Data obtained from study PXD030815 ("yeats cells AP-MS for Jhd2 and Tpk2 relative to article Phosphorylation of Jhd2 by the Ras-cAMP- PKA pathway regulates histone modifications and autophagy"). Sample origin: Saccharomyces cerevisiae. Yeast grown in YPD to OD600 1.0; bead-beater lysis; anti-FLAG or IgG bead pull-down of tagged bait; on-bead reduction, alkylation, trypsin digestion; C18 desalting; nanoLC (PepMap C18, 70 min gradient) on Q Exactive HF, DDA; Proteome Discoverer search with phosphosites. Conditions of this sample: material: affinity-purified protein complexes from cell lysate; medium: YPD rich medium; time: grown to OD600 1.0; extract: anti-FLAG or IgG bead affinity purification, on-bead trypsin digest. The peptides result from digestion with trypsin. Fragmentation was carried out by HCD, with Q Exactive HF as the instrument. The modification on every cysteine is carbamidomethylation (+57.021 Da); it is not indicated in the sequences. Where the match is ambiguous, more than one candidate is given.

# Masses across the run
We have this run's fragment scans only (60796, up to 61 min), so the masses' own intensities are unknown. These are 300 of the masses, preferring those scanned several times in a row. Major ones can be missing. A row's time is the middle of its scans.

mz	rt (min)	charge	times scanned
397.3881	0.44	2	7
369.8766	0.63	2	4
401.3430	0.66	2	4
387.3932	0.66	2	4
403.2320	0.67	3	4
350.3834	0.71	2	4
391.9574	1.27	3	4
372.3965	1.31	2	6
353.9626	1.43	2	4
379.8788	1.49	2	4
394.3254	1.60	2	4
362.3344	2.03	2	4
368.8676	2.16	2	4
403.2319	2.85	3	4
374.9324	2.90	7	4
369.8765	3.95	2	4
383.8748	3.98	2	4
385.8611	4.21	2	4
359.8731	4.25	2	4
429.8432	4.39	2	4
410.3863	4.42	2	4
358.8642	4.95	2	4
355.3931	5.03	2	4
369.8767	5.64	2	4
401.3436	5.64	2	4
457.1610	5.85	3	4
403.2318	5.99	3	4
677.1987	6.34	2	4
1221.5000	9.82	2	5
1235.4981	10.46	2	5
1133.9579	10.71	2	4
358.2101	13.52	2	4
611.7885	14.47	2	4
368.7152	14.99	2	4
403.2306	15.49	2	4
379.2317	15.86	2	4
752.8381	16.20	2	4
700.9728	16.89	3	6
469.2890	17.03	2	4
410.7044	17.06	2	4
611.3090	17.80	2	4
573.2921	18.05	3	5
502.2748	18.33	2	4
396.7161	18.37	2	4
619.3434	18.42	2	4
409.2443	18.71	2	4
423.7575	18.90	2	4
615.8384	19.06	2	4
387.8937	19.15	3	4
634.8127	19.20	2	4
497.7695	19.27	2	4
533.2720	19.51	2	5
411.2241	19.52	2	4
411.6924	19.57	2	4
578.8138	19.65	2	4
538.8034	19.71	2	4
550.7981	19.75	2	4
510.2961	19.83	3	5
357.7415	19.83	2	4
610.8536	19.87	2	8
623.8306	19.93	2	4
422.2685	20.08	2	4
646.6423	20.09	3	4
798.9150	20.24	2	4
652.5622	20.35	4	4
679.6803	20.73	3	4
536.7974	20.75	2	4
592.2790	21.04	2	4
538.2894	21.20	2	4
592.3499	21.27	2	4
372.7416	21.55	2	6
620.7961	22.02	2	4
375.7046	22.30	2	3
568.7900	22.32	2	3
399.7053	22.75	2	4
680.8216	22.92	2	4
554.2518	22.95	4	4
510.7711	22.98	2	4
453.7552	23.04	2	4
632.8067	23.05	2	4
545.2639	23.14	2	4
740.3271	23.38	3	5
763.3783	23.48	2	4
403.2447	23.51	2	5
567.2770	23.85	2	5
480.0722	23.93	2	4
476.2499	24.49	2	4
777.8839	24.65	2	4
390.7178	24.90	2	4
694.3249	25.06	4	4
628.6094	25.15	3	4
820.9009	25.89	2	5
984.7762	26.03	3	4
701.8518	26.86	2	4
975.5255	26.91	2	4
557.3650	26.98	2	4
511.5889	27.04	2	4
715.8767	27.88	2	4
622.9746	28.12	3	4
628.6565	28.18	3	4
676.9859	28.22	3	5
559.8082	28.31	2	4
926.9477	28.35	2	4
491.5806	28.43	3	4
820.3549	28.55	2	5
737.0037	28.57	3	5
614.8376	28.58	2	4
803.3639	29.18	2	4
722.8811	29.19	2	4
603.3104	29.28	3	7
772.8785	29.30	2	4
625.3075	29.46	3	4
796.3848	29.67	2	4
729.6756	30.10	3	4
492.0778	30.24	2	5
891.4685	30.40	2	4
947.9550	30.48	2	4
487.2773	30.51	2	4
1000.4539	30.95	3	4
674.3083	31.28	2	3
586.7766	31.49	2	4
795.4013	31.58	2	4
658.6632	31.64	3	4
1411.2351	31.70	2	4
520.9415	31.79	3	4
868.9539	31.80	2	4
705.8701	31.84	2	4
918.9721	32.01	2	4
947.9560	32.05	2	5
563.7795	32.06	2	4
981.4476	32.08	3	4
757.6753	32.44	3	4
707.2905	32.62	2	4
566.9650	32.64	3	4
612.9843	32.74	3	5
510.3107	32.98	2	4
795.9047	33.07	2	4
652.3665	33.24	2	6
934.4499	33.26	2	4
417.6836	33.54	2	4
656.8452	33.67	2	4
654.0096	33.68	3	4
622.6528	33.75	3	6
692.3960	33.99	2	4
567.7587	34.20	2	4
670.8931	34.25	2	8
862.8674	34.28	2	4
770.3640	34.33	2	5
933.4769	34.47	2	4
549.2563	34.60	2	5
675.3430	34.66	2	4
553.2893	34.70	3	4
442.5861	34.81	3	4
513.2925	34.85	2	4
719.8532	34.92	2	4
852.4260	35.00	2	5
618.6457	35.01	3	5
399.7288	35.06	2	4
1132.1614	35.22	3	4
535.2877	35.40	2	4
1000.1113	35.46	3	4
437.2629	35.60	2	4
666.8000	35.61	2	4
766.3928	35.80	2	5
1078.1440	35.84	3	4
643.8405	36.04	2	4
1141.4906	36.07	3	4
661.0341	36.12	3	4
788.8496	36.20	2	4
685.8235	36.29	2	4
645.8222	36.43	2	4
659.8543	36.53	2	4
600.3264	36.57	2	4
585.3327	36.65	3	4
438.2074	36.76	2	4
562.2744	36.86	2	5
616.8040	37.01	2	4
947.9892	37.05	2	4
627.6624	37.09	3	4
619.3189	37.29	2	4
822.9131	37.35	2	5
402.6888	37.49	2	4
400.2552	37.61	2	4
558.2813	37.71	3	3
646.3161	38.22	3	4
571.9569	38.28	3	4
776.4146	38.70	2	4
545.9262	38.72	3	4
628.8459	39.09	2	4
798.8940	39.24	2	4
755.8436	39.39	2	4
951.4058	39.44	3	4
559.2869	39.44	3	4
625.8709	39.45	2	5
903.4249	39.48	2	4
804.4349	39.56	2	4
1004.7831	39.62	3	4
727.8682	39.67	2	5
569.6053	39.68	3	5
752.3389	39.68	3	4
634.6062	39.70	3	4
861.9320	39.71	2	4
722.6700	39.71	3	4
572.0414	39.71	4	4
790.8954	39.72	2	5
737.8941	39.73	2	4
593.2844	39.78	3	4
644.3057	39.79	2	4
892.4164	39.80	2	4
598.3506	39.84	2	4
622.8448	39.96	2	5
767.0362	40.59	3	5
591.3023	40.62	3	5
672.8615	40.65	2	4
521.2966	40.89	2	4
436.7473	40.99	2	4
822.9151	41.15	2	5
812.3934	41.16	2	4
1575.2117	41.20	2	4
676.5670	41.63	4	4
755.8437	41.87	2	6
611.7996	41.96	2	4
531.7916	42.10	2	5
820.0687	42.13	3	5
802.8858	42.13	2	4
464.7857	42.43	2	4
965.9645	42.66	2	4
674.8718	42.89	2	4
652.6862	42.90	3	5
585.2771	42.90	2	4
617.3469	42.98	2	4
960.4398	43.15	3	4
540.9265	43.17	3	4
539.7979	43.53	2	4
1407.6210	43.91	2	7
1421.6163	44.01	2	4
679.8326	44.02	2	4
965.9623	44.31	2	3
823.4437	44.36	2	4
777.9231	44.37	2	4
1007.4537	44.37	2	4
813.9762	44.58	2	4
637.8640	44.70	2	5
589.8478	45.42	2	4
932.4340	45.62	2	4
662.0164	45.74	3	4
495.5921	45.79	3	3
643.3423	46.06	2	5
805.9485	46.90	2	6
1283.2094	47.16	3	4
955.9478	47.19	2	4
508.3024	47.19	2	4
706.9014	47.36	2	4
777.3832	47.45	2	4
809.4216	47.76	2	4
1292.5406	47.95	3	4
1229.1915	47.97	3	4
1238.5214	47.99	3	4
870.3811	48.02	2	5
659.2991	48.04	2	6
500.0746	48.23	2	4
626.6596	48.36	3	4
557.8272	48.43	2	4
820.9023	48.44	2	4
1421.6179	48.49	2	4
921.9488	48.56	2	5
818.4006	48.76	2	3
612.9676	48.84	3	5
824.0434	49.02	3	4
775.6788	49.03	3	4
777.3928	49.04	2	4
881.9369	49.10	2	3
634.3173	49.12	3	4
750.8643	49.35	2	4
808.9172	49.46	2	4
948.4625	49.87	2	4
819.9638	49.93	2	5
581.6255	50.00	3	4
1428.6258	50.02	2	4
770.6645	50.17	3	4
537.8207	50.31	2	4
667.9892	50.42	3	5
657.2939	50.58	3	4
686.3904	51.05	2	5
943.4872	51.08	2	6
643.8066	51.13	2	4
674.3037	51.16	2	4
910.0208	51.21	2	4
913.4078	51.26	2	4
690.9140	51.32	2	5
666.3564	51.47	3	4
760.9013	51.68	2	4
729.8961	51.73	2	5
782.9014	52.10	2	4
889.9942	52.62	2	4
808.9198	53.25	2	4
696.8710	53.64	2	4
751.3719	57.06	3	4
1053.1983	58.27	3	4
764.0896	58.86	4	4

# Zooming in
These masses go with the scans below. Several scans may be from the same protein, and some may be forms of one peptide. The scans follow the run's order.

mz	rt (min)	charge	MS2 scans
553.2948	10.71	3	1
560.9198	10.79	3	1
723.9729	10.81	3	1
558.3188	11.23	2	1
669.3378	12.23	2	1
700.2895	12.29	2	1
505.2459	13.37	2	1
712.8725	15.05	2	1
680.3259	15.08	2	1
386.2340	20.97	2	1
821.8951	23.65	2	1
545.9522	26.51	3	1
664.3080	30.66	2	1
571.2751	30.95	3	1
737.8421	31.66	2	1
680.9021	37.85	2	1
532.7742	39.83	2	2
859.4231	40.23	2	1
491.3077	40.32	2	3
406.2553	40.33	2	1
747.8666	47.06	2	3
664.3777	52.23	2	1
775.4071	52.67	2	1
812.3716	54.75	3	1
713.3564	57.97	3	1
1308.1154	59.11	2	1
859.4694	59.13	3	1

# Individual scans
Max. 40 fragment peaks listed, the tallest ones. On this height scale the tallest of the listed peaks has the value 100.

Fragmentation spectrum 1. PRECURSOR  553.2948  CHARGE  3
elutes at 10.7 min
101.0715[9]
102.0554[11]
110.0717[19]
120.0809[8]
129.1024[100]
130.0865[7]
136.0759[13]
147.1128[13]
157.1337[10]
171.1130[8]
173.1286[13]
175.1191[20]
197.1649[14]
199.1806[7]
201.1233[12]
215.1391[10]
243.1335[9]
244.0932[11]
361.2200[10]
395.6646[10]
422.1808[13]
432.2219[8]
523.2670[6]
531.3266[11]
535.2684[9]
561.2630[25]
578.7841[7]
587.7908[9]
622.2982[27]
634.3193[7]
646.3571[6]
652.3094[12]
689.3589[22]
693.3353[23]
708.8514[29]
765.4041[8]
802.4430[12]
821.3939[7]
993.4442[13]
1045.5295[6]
Fragment matches: 175.1191 is y1; 432.2219 is y3; 561.2630 is y4; 689.3589 is y5; 802.4430 is y6; 1045.5295 is y8; 523.2670 is y8^2+; 587.7908 is y9^2+; 652.3094 is y10^2+; 708.8514 is y11^2+; 765.4041 is y12^2+; 578.7841 is y9-18^2+; 101.0715 is imm Q; 102.0554 is imm E
Proposed peptide: KILEENELKEQER
Match confidence: 99%
Next best: none
Source protein: a variant or close relative of RNA polymerase-associated protein CTR9 (CTR9, P89105)

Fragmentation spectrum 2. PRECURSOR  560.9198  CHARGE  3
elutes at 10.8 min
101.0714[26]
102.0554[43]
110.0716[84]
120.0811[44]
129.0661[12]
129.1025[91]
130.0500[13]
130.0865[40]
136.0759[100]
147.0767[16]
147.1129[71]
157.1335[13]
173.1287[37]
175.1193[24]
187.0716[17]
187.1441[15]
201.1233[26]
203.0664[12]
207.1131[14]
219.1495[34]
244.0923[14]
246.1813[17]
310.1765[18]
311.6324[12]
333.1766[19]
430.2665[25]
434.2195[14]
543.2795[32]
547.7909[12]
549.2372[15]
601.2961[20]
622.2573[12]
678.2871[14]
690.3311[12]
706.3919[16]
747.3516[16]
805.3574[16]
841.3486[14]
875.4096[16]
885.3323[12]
Fragment matches: 147.1129 is y1; 246.1813 is y2; 173.1287 is y3^2+; 690.3311 is y6; 805.3574 is y7; 430.2665 is b4; 747.3516 is b7; 129.1025 is y1-18; 130.0865 is y1-17; 102.0554 is imm E
Proposed peptide: KTLSDSDEDDDDVVK
Match confidence: 99%
Next best: none
Source protein: RNA polymerase-associated protein CTR9 (CTR9, P89105)

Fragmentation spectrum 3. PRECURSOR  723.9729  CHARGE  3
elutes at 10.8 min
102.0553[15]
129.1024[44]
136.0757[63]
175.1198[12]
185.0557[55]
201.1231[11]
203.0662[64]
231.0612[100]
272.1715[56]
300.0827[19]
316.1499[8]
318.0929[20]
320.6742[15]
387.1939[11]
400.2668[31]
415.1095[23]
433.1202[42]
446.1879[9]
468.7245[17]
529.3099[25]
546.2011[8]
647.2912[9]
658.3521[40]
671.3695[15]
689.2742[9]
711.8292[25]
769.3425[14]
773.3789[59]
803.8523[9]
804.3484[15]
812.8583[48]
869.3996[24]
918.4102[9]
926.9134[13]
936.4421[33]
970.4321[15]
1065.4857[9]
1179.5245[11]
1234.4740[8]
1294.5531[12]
Fragment matches: 175.1198 is y1; 272.1715 is y2; 400.2668 is y3; 529.3099 is y4; 658.3521 is y5; 773.3789 is y6; 387.1939 is y6^2+; 936.4421 is y7; 468.7245 is y7^2+; 1065.4857 is y8; 1179.5245 is y9; 1294.5531 is y10; 711.8292 is y11^2+; 769.3425 is y12^2+; 812.8583 is y13^2+; 869.3996 is y14^2+; 926.9134 is y15^2+; 970.4321 is y16^2+; 647.2912 is y16^3+; 231.0612 is b2; 318.0929 is b3; 433.1202 is b4; 546.2011 is b5; 1234.4740 is b11; 320.6742 is y5-18^2+; 803.8523 is y13-18^2+; 804.3484 is y13-17^2+; 300.0827 is b3-18; 415.1095 is b4-18; 203.0662 is a2; 201.1231 is int LS; 316.1499 is int SDL; 446.1879 is int SDKD; 102.0553 is imm E; 136.0757 is imm Y
Proposed peptide: DDSDLSDKDNEYDEEKPR
Match confidence: 99%
Next best: none
Source protein: RNA polymerase-associated protein CTR9 (CTR9, P89105)

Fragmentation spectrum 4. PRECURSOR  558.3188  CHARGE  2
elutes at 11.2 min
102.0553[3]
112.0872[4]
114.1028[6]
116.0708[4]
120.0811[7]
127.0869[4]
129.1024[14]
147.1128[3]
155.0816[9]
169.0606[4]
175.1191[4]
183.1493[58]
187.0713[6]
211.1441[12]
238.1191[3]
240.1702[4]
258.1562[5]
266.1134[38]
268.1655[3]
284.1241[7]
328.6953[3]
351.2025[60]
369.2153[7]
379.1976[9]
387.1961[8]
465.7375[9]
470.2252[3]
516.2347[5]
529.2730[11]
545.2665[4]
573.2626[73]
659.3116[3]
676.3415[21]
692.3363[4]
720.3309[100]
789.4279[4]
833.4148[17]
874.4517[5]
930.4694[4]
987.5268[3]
Fragment matches: 147.1128 is y1; 874.4517 is y7; 987.5268 is y8; 129.1024 is y1-18; 102.0553 is imm E
Proposed peptide: KILEENELK
Match confidence: 90%
Next best: none
Source protein: RNA polymerase-associated protein CTR9 (CTR9, P89105)

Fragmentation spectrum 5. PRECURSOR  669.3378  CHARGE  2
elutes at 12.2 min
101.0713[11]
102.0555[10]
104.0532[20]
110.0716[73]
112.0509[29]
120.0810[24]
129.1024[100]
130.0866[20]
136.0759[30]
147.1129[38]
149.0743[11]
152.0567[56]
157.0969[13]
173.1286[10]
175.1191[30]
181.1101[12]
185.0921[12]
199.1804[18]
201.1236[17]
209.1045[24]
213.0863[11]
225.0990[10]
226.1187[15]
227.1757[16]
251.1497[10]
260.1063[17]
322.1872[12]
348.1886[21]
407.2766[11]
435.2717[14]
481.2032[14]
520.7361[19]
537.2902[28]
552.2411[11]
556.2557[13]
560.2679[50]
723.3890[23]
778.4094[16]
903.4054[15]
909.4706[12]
Fragment matches: 147.1129 is y1; 348.1886 is y3; 560.2679 is y5; 903.4054 is y8; 520.7361 is y9^2+; 556.2557 is y10^2+; 227.1757 is b2; 435.2717 is b4; 778.4094 is b7; 129.1024 is y1-18; 130.0866 is y1-17; 199.1804 is a2; 407.2766 is a4; 322.1872 is int LAH; 481.2032 is int HLDD; 110.0716 is imm H
Proposed peptide: ILAHLDDPDSNK
Match confidence: 99%
Next best: none
Source protein: mRNA transport regulator MTR2 (MTR2, P34232)

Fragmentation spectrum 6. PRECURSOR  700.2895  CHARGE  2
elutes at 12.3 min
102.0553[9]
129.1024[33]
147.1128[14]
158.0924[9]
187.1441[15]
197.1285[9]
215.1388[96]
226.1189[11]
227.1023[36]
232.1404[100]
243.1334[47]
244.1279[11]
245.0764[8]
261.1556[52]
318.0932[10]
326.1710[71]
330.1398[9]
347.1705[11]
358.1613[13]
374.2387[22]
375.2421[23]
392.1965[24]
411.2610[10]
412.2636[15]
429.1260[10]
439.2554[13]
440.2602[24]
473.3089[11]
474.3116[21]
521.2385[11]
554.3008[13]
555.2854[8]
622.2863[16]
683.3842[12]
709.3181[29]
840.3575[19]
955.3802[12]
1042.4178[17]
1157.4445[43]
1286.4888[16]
Fragment matches: 147.1128 is y1; 261.1556 is y2; 392.1965 is y3; 521.2385 is y4; 622.2863 is y5; 709.3181 is y6; 840.3575 is y7; 955.3802 is y8; 1042.4178 is y9; 1157.4445 is y10; 1286.4888 is y11; 243.1334 is b2; 358.1613 is b3; 129.1024 is y1-18; 244.1279 is y2-17; 215.1388 is a2; 245.0764 is int ED; 318.0932 is int DSD; 102.0553 is imm E
Proposed peptide: IEDSDMSTEMNK
Match confidence: 99%
Next best: none
Source protein: RNA polymerase-associated protein CTR9 (CTR9, P89105)

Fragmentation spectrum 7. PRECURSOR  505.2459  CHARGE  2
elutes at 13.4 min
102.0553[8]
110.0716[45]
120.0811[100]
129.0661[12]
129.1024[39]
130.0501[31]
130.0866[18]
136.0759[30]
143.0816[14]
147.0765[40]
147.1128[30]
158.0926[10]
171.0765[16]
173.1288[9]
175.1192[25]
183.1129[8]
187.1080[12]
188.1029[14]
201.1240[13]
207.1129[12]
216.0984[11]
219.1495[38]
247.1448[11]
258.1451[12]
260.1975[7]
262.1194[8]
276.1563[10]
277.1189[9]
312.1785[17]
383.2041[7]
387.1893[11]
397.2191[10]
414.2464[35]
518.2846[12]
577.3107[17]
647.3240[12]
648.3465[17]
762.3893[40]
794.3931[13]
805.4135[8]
Fragment matches: 147.1128 is y1; 276.1563 is y2; 518.2846 is y4; 647.3240 is y5; 794.3931 is y6; 216.0984 is b2; 129.1024 is y1-18; 130.0866 is y1-17; 258.1451 is y2-18; 387.1893 is y3-18; 188.1029 is a2; 102.0553 is imm E; 120.0811 is imm F
Proposed peptide: NTFEIEEK
Match confidence: 99%
Next best: none
Source protein: Siderophore iron transporter 1 (SIT1, P39980)
Likely co-fragmented peptide: VFNAYPAAR/2 at m/z 504.77, with 175.1192 is y1; 247.1448 is b2; 414.2464 is y4; 577.3107 is y5; 648.3465 is y6; 762.3893 is y7

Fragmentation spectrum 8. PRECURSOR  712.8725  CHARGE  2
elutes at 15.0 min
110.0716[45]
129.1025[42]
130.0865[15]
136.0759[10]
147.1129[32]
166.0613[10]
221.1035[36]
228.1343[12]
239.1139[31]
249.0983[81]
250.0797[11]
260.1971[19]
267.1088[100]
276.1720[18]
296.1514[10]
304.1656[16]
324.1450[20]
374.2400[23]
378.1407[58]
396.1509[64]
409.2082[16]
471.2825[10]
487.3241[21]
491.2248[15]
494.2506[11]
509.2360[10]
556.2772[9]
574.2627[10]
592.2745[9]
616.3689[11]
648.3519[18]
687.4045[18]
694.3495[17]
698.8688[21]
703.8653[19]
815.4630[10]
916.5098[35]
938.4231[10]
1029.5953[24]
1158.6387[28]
Fragment matches: 147.1129 is y1; 260.1971 is y2; 374.2400 is y3; 487.3241 is y4; 616.3689 is y5; 687.4045 is y6; 815.4630 is y7; 916.5098 is y8; 1029.5953 is y9; 1158.6387 is y10; 648.3519 is y11^2+; 267.1088 is b2; 396.1509 is b3; 509.2360 is b4; 938.4231 is b8; 129.1025 is y1-18; 130.0865 is y1-17; 249.0983 is b2-18; 378.1407 is b3-18; 491.2248 is b4-18; 592.2745 is b5-18; 239.1139 is a2; 703.8653 is p-18^2+; 228.1343 is int LN; 110.0716 is imm H
Proposed peptide: EHELTQAELNLK
Match confidence: 99%
Next best: none
Source protein: RNA polymerase-associated protein CTR9 (CTR9, P89105)

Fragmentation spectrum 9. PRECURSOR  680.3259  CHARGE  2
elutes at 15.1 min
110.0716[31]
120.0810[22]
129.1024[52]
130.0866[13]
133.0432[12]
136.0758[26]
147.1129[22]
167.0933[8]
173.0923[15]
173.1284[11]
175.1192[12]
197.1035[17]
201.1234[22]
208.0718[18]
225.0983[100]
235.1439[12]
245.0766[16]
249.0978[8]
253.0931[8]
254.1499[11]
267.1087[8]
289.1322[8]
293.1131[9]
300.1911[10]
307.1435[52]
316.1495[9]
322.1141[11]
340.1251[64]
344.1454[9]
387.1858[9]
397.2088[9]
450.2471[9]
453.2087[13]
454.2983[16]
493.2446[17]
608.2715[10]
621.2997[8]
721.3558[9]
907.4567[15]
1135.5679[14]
Fragment matches: 147.1129 is y1; 307.1435 is y2; 493.2446 is y4; 608.2715 is y5; 721.3558 is y6; 907.4567 is y8; 1135.5679 is y10; 225.0983 is b2; 340.1251 is b3; 453.2087 is b4; 129.1024 is y1-18; 130.0866 is y1-17; 289.1322 is y2-18; 322.1141 is b3-18; 621.2997 is b6-18; 197.1035 is a2; 173.1284 is int IS-28; 201.1234 is int IS; 253.0931 is int HD; 300.1911 is int ISV; 316.1495 is int DIS; 110.0716 is imm H; 133.0432 is imm C(cam)
Proposed peptide: SHDISVIDSVCK
Match confidence: 90%
Next best: none
Source protein: Protein GCN20 (GCN20, P43535)

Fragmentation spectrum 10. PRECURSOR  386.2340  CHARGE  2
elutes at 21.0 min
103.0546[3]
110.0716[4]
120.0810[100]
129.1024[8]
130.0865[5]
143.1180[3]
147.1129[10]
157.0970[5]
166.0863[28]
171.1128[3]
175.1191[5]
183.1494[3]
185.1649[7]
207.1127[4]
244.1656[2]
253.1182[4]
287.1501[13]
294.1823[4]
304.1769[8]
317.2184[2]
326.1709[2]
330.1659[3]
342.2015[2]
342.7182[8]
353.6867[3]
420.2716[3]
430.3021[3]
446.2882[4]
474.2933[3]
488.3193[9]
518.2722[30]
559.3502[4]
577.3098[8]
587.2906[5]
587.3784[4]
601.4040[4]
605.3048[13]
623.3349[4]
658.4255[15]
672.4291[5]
Fragment matches: 147.1129 is y1; 474.2933 is y4; 587.3784 is y5; 342.7182 is y6^2+; 129.1024 is y1-18; 130.0865 is y1-17; 157.0970 is a2
Proposed peptide: SPLDLVK
Match confidence: 90%
Next best: none
Source protein: Oxysterol-binding protein homolog 2 (OSH2, Q12451)

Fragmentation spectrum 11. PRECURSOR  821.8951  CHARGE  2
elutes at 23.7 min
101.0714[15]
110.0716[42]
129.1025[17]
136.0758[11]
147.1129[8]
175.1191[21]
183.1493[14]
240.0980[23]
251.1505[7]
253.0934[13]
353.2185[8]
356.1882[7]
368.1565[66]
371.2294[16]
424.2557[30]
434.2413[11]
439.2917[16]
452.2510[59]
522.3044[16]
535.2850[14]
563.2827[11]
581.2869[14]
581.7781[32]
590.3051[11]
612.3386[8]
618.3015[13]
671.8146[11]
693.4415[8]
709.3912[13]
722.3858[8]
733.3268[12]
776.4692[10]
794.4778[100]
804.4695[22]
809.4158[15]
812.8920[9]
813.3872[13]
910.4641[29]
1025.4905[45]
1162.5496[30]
Fragment matches: 175.1191 is y1; 522.3044 is y4; 722.3858 is y6; 809.4158 is y7; 910.4641 is y8; 1025.4905 is y9; 1162.5496 is y10; 581.7781 is y10^2+; 240.0980 is b2; 368.1565 is b3; 618.3015 is b5; 733.3268 is b6; 434.2413 is y3-17; 590.3051 is a5; 812.8920 is p-18^2+; 813.3872 is p-17^2+; 251.1505 is int LH; 253.0934 is int HD; 101.0714 is imm Q; 110.0716 is imm H; 136.0758 is imm Y
Proposed peptide: (pyro)-QQQLHDTSAEAYLR
Match confidence: 99%
Next best: none
Source protein: t-SNARE affecting a late Golgi compartment protein 2 (TLG2, Q08144)

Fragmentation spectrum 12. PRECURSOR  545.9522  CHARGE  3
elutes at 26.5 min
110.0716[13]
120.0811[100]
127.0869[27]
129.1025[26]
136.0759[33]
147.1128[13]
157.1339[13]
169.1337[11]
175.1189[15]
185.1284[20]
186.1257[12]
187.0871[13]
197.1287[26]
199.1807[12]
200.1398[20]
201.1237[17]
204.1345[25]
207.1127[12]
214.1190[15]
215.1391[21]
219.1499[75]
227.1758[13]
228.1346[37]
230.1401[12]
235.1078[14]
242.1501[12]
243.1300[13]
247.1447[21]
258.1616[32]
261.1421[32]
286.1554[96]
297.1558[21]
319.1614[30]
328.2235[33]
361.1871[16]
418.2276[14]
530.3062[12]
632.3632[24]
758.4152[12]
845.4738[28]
Fragment matches: 147.1128 is y1; 204.1345 is y2; 129.1025 is y1-18; 186.1257 is y2-18; 136.0759 is imm Y
Proposed peptide: YTKPGDVVLELGCGK
Match confidence: 60%
Next best: none
Source protein: mRNA cap guanine-N(7) methyltransferase (ABD1, P32783), if the peptide is right

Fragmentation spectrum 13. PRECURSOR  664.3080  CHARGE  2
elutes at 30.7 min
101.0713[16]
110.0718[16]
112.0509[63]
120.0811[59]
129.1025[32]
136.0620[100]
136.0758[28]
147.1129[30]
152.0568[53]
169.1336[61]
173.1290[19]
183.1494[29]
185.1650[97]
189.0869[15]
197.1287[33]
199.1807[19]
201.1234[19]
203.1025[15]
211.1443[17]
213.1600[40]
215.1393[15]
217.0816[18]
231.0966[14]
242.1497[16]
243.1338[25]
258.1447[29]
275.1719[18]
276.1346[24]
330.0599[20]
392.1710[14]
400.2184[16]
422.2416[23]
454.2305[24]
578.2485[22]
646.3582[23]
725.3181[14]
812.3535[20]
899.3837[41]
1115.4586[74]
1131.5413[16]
Fragment matches: 392.1710 is y3; 578.2485 is y4; 725.3181 is y5; 812.3535 is y6; 899.3837 is y7; 1115.4586 is y9; 213.1600 is b2; 185.1650 is a2; 120.0811 is imm F
Proposed peptide: VLSESSFWCGR
Match confidence: 99%
Next best: none
Source protein: RNA polymerase-associated protein CTR9 (CTR9, P89105)

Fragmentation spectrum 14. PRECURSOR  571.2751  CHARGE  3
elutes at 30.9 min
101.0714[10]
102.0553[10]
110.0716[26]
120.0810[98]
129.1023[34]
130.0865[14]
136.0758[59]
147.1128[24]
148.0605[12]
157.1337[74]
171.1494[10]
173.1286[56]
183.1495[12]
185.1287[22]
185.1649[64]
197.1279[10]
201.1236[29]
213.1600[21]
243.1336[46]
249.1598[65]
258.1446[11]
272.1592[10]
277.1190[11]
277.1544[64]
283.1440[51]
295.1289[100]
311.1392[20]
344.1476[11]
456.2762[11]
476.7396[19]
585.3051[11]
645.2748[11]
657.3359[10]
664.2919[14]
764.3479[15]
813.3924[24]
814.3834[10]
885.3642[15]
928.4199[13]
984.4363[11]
Fragment matches: 147.1128 is y1; 885.3642 is y7; 984.4363 is y8; 664.2919 is y11^2+; 764.3479 is y13^2+; 185.1287 is b2; 272.1592 is b3; 129.1023 is y1-18; 130.0865 is y1-17; 258.1446 is y2-18; 157.1337 is a2; 344.1476 is int LDD; 102.0553 is imm E; 110.0716 is imm H
Proposed peptide: ALSLDDLVNHDENEK
Match confidence: 90%
Next best: none
Source protein: mRNA-capping enzyme subunit beta (CET1, O13297)

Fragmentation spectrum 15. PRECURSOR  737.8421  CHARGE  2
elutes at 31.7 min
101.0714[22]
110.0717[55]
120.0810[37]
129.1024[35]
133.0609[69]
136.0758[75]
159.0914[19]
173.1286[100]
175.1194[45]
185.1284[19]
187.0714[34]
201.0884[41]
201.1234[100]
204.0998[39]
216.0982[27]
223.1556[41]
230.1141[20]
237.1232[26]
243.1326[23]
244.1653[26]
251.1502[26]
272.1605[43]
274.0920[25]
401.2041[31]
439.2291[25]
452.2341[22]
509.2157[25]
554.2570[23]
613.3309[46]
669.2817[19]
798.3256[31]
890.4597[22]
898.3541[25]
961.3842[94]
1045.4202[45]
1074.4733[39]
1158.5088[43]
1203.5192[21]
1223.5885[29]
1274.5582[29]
Fragment matches: 175.1194 is y1; 439.2291 is y3; 554.2570 is y4; 669.2817 is y5; 798.3256 is y6; 961.3842 is y7; 1074.4733 is y8; 1203.5192 is y9; 1274.5582 is y10; 201.1234 is b2; 272.1605 is b3; 401.2041 is b4; 173.1286 is a2; 244.1653 is a3; 185.1284 is int LA; 201.0884 is int AE; 243.1326 is int EI; 136.0758 is imm Y
Proposed peptide: SLAEIYEDDYTR
Match confidence: 99%
Next best: none
Source protein: U3 small nucleolar RNA-associated protein MPP10 (MPP10, P47083)

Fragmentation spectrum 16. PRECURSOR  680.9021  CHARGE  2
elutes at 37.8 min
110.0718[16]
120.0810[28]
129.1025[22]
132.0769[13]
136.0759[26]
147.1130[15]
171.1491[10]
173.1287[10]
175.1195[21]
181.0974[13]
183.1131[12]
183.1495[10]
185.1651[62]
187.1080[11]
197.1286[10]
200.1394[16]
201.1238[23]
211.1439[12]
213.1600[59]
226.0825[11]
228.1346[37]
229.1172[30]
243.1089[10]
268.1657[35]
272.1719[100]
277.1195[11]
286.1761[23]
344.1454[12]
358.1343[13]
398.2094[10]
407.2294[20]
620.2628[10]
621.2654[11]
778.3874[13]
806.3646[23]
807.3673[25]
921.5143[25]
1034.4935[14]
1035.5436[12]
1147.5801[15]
Fragment matches: 175.1195 is y1; 272.1719 is y2; 921.5143 is y8; 213.1600 is b2; 185.1651 is a2
Proposed peptide: LVINPVLQPDPR
Match confidence: 75%
Next best: none
Source protein: RNA polymerase-associated protein CTR9 (CTR9, P89105), if the peptide is right

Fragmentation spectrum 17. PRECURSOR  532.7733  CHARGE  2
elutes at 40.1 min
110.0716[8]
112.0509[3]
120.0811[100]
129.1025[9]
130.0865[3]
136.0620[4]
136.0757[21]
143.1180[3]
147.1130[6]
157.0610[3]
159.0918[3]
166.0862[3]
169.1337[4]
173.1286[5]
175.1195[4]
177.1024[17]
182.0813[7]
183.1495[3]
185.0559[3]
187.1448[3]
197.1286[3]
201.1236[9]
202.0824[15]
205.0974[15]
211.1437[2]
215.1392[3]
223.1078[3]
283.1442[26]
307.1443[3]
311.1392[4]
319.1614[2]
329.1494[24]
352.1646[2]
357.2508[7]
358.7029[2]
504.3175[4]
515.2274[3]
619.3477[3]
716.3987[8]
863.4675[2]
Fragment matches: 147.1130 is y1; 357.2508 is y3; 504.3175 is y4; 619.3477 is y5; 716.3987 is y6; 358.7029 is y6^2+; 863.4675 is y7; 202.0824 is b2; 129.1025 is y1-18; 130.0865 is y1-17; 185.0559 is b2-17; 183.1495 is int PL-28; 211.1437 is int PL; 120.0811 is imm F
Proposed peptide: SNFPDFPLK
Match confidence: 99%
Next best: none
Source protein: Probable proline--tRNA ligase, mitochondrial (AIM10, P39965)

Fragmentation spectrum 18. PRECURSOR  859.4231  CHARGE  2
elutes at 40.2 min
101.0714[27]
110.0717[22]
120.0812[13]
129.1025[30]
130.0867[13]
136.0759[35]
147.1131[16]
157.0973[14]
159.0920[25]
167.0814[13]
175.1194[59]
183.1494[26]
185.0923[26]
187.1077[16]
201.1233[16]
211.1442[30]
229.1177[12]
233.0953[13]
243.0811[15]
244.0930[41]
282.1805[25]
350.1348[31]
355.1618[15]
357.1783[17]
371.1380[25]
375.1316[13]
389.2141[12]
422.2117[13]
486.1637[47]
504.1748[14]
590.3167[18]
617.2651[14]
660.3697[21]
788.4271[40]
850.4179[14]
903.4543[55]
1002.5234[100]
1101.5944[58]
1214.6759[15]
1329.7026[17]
Fragment matches: 175.1194 is y1; 389.2141 is y3; 660.3697 is y6; 788.4271 is y7; 903.4543 is y8; 1002.5234 is y9; 1101.5944 is y10; 1214.6759 is y11; 1329.7026 is y12; 504.1748 is b4; 617.2651 is b5; 243.0811 is b2-18; 371.1380 is b3-18; 486.1637 is b4-18; 233.0953 is a2; 850.4179 is p-18^2+; 201.1233 is int DL-28; 229.1177 is int DL; 244.0930 is int QD; 357.1783 is int QDL; 375.1316 is int MQD; 101.0714 is imm Q
Proposed peptide: EMQDLVVDQGTIVDR
Match confidence: 99%
Next best: none
Source protein: t-SNARE affecting a late Golgi compartment protein 2 (TLG2, Q08144)

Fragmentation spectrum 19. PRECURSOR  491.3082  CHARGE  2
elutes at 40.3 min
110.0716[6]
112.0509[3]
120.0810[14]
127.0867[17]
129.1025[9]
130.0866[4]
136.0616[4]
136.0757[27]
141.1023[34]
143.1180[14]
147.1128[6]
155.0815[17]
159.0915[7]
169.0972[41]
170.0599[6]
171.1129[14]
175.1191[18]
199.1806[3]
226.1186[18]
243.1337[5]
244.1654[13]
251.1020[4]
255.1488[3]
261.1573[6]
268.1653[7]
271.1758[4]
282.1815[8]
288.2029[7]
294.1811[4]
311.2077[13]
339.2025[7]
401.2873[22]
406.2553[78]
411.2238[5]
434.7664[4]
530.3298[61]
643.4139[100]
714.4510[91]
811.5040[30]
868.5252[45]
Fragment matches: 175.1191 is y1; 288.2029 is y2; 401.2873 is y3; 530.3298 is y4; 643.4139 is y5; 714.4510 is y6; 811.5040 is y7; 406.2553 is y7^2+; 868.5252 is y8; 434.7664 is y8^2+; 171.1129 is b2; 268.1653 is b3; 339.2025 is b4; 271.1758 is y2-17; 143.1180 is a2; 311.2077 is a4; 127.0867 is int GP-28; 141.1023 is int PA-28; 155.0815 is int GP; 169.0972 is int PA; 226.1186 is int GPA; 243.1337 is int LE; 282.1815 is int PAL; 411.2238 is int PALE
Proposed peptide: LGPALEILR
Match confidence: 99%
Next best: none
Source protein: RNA polymerase-associated protein CTR9 (CTR9, P89105)

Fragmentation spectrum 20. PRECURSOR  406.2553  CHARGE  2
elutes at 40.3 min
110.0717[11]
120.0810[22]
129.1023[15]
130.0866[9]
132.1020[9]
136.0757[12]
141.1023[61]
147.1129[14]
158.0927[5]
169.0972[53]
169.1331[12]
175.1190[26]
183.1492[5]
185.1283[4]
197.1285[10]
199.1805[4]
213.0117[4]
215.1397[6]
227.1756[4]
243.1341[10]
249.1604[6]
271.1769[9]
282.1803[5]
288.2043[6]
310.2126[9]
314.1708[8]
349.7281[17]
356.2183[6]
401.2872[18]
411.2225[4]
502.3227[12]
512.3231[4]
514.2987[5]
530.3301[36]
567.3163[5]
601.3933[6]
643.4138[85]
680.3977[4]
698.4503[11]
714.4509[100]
Relative to scan 19, this peptide measures about 170.11 Da lighter. Shared peaks include that scan's y1, y2, y3, y4, y5 and y6. Shifted by that mass: that scan's b4 to 169.0972 (b2 here).
Fragment matches: 175.1190 is y1; 288.2043 is y2; 401.2872 is y3; 530.3301 is y4; 643.4138 is y5; 714.4509 is y6; 169.0972 is b2; 282.1803 is b3; 411.2225 is b4; 158.0927 is y1-17; 271.1769 is y2-17; 512.3231 is y4-18; 141.1023 is a2; 185.1283 is int AL; 199.1805 is int IL-28; 215.1397 is int LE-28; 227.1756 is int IL; 243.1341 is int LE; 314.1708 is int ALE; 356.2183 is int LEI
Proposed peptide: PALEILR
Match confidence: 99%
Next best: none
Source protein: RNA polymerase-associated protein CTR9 (CTR9, P89105)

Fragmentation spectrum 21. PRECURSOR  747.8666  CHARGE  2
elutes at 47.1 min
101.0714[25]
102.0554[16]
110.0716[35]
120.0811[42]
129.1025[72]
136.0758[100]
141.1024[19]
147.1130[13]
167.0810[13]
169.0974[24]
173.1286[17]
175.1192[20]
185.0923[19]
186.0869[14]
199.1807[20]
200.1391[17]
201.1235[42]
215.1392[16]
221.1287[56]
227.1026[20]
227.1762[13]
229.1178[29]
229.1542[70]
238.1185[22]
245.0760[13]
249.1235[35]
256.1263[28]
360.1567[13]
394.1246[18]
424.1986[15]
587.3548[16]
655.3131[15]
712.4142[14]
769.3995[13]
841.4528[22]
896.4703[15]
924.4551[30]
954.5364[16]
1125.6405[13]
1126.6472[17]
Fragment matches: 175.1192 is y1; 712.4142 is y6; 841.4528 is y7; 954.5364 is y8; 394.1246 is b3; 102.0554 is imm E; 110.0716 is imm H; 120.0811 is imm F; 136.0758 is imm Y
Proposed peptide: DDYFLETVHSLR
Match confidence: 90%
Next best: none
Source protein: Oxysterol-binding protein homolog 2 (OSH2, Q12451)

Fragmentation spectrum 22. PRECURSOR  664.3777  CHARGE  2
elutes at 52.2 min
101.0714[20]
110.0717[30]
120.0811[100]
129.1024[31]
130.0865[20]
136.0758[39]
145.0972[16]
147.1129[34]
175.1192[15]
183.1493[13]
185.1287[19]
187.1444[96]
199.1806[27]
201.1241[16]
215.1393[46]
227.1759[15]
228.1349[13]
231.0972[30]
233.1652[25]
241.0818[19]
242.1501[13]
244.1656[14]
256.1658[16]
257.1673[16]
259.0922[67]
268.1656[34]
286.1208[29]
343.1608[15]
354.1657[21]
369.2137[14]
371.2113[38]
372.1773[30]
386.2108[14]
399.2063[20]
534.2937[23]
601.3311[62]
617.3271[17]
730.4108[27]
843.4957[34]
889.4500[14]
Fragment matches: 147.1129 is y1; 617.3271 is y5; 730.4108 is y6; 843.4957 is y7; 259.0922 is b2; 372.1773 is b3; 129.1024 is y1-18; 130.0865 is y1-17; 241.0818 is b2-18; 354.1657 is b3-18; 231.0972 is a2; 343.1608 is int LDN; 101.0714 is imm Q
Proposed peptide: EELIILDNLQK
Match confidence: 99%
Next best: none
Source protein: t-SNARE affecting a late Golgi compartment protein 2 (TLG2, Q08144)

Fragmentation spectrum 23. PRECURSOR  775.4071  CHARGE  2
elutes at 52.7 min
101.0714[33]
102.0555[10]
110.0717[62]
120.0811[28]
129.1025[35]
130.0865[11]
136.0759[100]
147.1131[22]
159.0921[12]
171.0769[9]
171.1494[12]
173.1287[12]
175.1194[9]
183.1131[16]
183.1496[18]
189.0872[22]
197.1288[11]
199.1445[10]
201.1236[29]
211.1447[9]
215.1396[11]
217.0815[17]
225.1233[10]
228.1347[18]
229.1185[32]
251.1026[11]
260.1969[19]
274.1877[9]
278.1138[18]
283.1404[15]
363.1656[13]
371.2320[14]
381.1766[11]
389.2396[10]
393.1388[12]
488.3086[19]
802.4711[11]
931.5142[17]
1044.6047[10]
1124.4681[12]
Fragment matches: 147.1131 is y1; 260.1969 is y2; 389.2396 is y3; 488.3086 is y4; 802.4711 is y7; 931.5142 is y8; 1044.6047 is y9; 229.1185 is b2; 129.1025 is y1-18; 130.0865 is y1-17; 371.2320 is y3-18; 201.1236 is a2; 393.1388 is int DYN; 102.0555 is imm E; 136.0759 is imm Y
Proposed peptide: IDYNLENTVVELK
Match confidence: 99%
Next best: none
Source protein: t-SNARE affecting a late Golgi compartment protein 2 (TLG2, Q08144)

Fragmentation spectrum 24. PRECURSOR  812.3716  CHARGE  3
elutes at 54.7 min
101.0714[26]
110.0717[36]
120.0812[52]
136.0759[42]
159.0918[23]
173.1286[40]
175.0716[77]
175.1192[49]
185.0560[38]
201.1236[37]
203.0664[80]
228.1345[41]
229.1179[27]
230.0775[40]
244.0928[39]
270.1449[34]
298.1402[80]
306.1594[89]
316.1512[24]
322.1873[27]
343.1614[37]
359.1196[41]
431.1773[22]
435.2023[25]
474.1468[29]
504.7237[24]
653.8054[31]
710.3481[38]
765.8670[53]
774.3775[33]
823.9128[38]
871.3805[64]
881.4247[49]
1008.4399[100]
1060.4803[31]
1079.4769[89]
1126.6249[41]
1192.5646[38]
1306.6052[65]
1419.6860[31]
Fragment matches: 175.1192 is y1; 306.1594 is y2; 435.2023 is y3; 871.3805 is y6; 1008.4399 is y7; 504.7237 is y7^2+; 1079.4769 is y8; 1192.5646 is y9; 1306.6052 is y10; 653.8054 is y10^2+; 1419.6860 is y11; 710.3481 is y11^2+; 774.3775 is y12^2+; 823.9128 is y13^2+; 881.4247 is y14^2+; 1060.4803 is y17^2+; 203.0664 is b2; 316.1512 is b3; 431.1773 is b4; 765.8670 is y12-17^2+; 185.0560 is b2-18; 298.1402 is b3-18; 175.0716 is a2; 173.1286 is int SL-28; 201.1236 is int SL; 228.1345 is int VQ; 229.1179 is int LD; 230.0775 is int DN; 244.0928 is int NE; 322.1873 is int LAH; 343.1614 is int LDN; 359.1196 is int DNE; 474.1468 is int DNED; 101.0714 is imm Q; 110.0717 is imm H; 136.0759 is imm Y
Proposed peptide: DSLDNEDVQLNLAHCYLEMR
Match confidence: 99%
Next best: none
Source protein: RNA polymerase-associated protein CTR9 (CTR9, P89105)

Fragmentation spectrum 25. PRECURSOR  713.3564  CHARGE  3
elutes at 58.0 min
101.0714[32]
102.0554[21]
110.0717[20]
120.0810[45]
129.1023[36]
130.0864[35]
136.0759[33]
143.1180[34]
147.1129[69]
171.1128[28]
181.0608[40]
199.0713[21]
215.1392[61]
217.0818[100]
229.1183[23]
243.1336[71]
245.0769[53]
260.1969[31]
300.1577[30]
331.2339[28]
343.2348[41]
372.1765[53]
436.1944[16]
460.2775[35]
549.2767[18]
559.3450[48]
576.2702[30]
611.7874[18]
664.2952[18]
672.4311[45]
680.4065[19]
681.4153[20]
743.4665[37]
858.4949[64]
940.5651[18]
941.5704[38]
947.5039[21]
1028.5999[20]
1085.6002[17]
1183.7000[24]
Fragment matches: 147.1129 is y1; 260.1969 is y2; 331.2339 is y3; 460.2775 is y4; 559.3450 is y5; 672.4311 is y6; 743.4665 is y7; 858.4949 is y8; 1028.5999 is y10; 947.5039 is y18^2+; 245.0769 is b2; 129.1023 is y1-18; 130.0864 is y1-17; 217.0818 is a2; 143.1180 is int GL-28; 171.1128 is int GL; 229.1183 is int LD; 300.1577 is int LDA; 436.1944 is int PSNH; 549.2767 is int PSNHL; 102.0554 is imm E; 110.0717 is imm H
Proposed peptide: DEPSNHLDTTGLDALVEALK
Match confidence: 99%
Next best: none
Source protein: Protein GCN20 (GCN20, P43535)

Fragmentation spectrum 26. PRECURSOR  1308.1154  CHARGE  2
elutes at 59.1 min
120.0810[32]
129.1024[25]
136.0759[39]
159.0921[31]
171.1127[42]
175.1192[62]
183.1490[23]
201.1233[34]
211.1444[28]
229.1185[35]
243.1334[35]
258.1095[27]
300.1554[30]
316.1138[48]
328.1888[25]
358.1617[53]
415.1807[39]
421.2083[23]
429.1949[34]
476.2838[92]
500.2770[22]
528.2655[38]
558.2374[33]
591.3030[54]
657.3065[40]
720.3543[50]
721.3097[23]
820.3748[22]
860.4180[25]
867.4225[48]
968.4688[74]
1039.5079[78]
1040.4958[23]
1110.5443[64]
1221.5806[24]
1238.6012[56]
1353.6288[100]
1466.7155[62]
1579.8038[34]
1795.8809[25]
Fragment matches: 175.1192 is y1; 476.2838 is y4; 720.3543 is y6; 867.4225 is y7; 968.4688 is y8; 1039.5079 is y9; 1110.5443 is y10; 1238.6012 is y11; 1353.6288 is y12; 1466.7155 is y13; 1579.8038 is y14; 1795.8809 is y16; 171.1127 is b2; 300.1554 is b3; 415.1807 is b4; 528.2655 is b5; 657.3065 is b6; 820.3748 is b7; 1221.5806 is y11-17; 201.1233 is int DL-28; 229.1185 is int DL; 243.1334 is int LE; 316.1138 is int AED; 358.1617 is int EDL; 120.0810 is imm F; 136.0759 is imm Y
Proposed peptide: VAEDLEYSELLDQAATFEDSTLR
Match confidence: 99%
Next best: none
Source protein: Oxysterol-binding protein homolog 2 (OSH2, Q12451)

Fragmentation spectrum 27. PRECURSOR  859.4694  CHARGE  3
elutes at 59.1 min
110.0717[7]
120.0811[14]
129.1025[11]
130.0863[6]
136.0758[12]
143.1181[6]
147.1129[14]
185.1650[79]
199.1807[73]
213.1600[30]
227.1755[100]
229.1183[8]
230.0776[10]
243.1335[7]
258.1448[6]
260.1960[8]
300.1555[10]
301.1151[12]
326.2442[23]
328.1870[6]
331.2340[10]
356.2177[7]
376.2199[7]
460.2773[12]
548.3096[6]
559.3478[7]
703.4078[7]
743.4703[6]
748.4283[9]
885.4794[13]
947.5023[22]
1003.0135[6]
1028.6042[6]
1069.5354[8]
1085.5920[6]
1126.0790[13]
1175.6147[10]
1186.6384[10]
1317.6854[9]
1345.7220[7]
Relative to scan 25, the neutral mass is about 438.34 Da heavier. Recurring here: that scan's y1, y2, y3, y4, y5, y7, y10 and y18^2+.
Fragment matches: 147.1129 is y1; 260.1960 is y2; 331.2340 is y3; 460.2773 is y4; 559.3478 is y5; 743.4703 is y7; 1028.6042 is y10; 1345.7220 is y13; 947.5023 is y18^2+; 1069.5354 is y20^2+; 1126.0790 is y21^2+; 1175.6147 is y22^2+; 227.1755 is b2; 326.2442 is b3; 129.1025 is y1-18; 130.0863 is y1-17; 1003.0135 is y19-18^2+; 199.1807 is a2; 185.1650 is int LV-28; 213.1600 is int LV; 229.1183 is int LD; 300.1555 is int LDA; 328.1870 is int VLD; 110.0717 is imm H
Proposed peptide: ILVLDEPSNHLDTTGLDALVEALK
Match confidence: 99%
Next best: none
Source protein: Protein GCN20 (GCN20, P43535)

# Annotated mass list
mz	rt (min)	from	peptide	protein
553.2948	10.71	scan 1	KILEENELKEQER	a variant or close relative of CTR9
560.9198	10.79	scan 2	KTLSDSDEDDDDVVK	CTR9
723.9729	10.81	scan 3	DDSDLSDKDNEYDEEKPR	CTR9
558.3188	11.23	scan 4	KILEENELK	CTR9
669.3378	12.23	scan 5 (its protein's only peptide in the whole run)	ILAHLDDPDSNK	MTR2 (rests on one peptide)
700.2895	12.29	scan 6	IEDSDMSTEMNK	CTR9
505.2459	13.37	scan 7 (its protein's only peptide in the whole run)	NTFEIEEK	SIT1 (rests on one peptide)
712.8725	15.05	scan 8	EHELTQAELNLK	CTR9
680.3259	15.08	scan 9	SHDISVIDSVCK	GCN20
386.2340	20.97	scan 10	SPLDLVK	OSH2
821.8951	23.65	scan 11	(pyro)-QQQLHDTSAEAYLR	TLG2
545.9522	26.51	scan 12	YTKPGDVVLELGCGK (uncertain)	ABD1, if the peptide is right
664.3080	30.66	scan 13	VLSESSFWCGR	CTR9
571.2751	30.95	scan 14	ALSLDDLVNHDENEK	CET1
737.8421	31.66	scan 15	SLAEIYEDDYTR	MPP10
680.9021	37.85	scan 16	LVINPVLQPDPR (uncertain)	CTR9, if the peptide is right
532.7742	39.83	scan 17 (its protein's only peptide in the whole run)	SNFPDFPLK	AIM10 (rests on one peptide)
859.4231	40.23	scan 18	EMQDLVVDQGTIVDR	TLG2
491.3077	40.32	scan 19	LGPALEILR	CTR9
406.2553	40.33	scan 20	PALEILR	CTR9
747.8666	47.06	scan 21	DDYFLETVHSLR	OSH2
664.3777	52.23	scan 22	EELIILDNLQK	TLG2
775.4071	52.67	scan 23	IDYNLENTVVELK	TLG2
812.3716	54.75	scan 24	DSLDNEDVQLNLAHCYLEMR	CTR9
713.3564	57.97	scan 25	DEPSNHLDTTGLDALVEALK	GCN20
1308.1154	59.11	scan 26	VAEDLEYSELLDQAATFEDSTLR	OSH2
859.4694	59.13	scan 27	ILVLDEPSNHLDTTGLDALVEALK	GCN20

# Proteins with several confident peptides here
- Scans 1, 2, 3, 4, 6, 8, 13, 19, 20 and 24: 10 peptides of RNA polymerase-associated protein CTR9 (CTR9, P89105) or of its close relatives. Scan 16 may belong here too.
- Scans 9, 25 and 27: 3 peptides of Protein GCN20 (GCN20, P43535). These scans cover residues 671-694 and 704-715 of its 752 residues.
- Scans 10, 21 and 26: 3 peptides of Oxysterol-binding protein homolog 2 (OSH2, Q12451). These scans cover residues 162-173, 242-248 and 929-951 of its 1283 residues.
- Scans 11, 18, 22 and 23: 4 peptides of t-SNARE affecting a late Golgi compartment protein 2 (TLG2, Q08144). These scans cover residues 153-163, 235-248 and 270-297 of its 397 residues.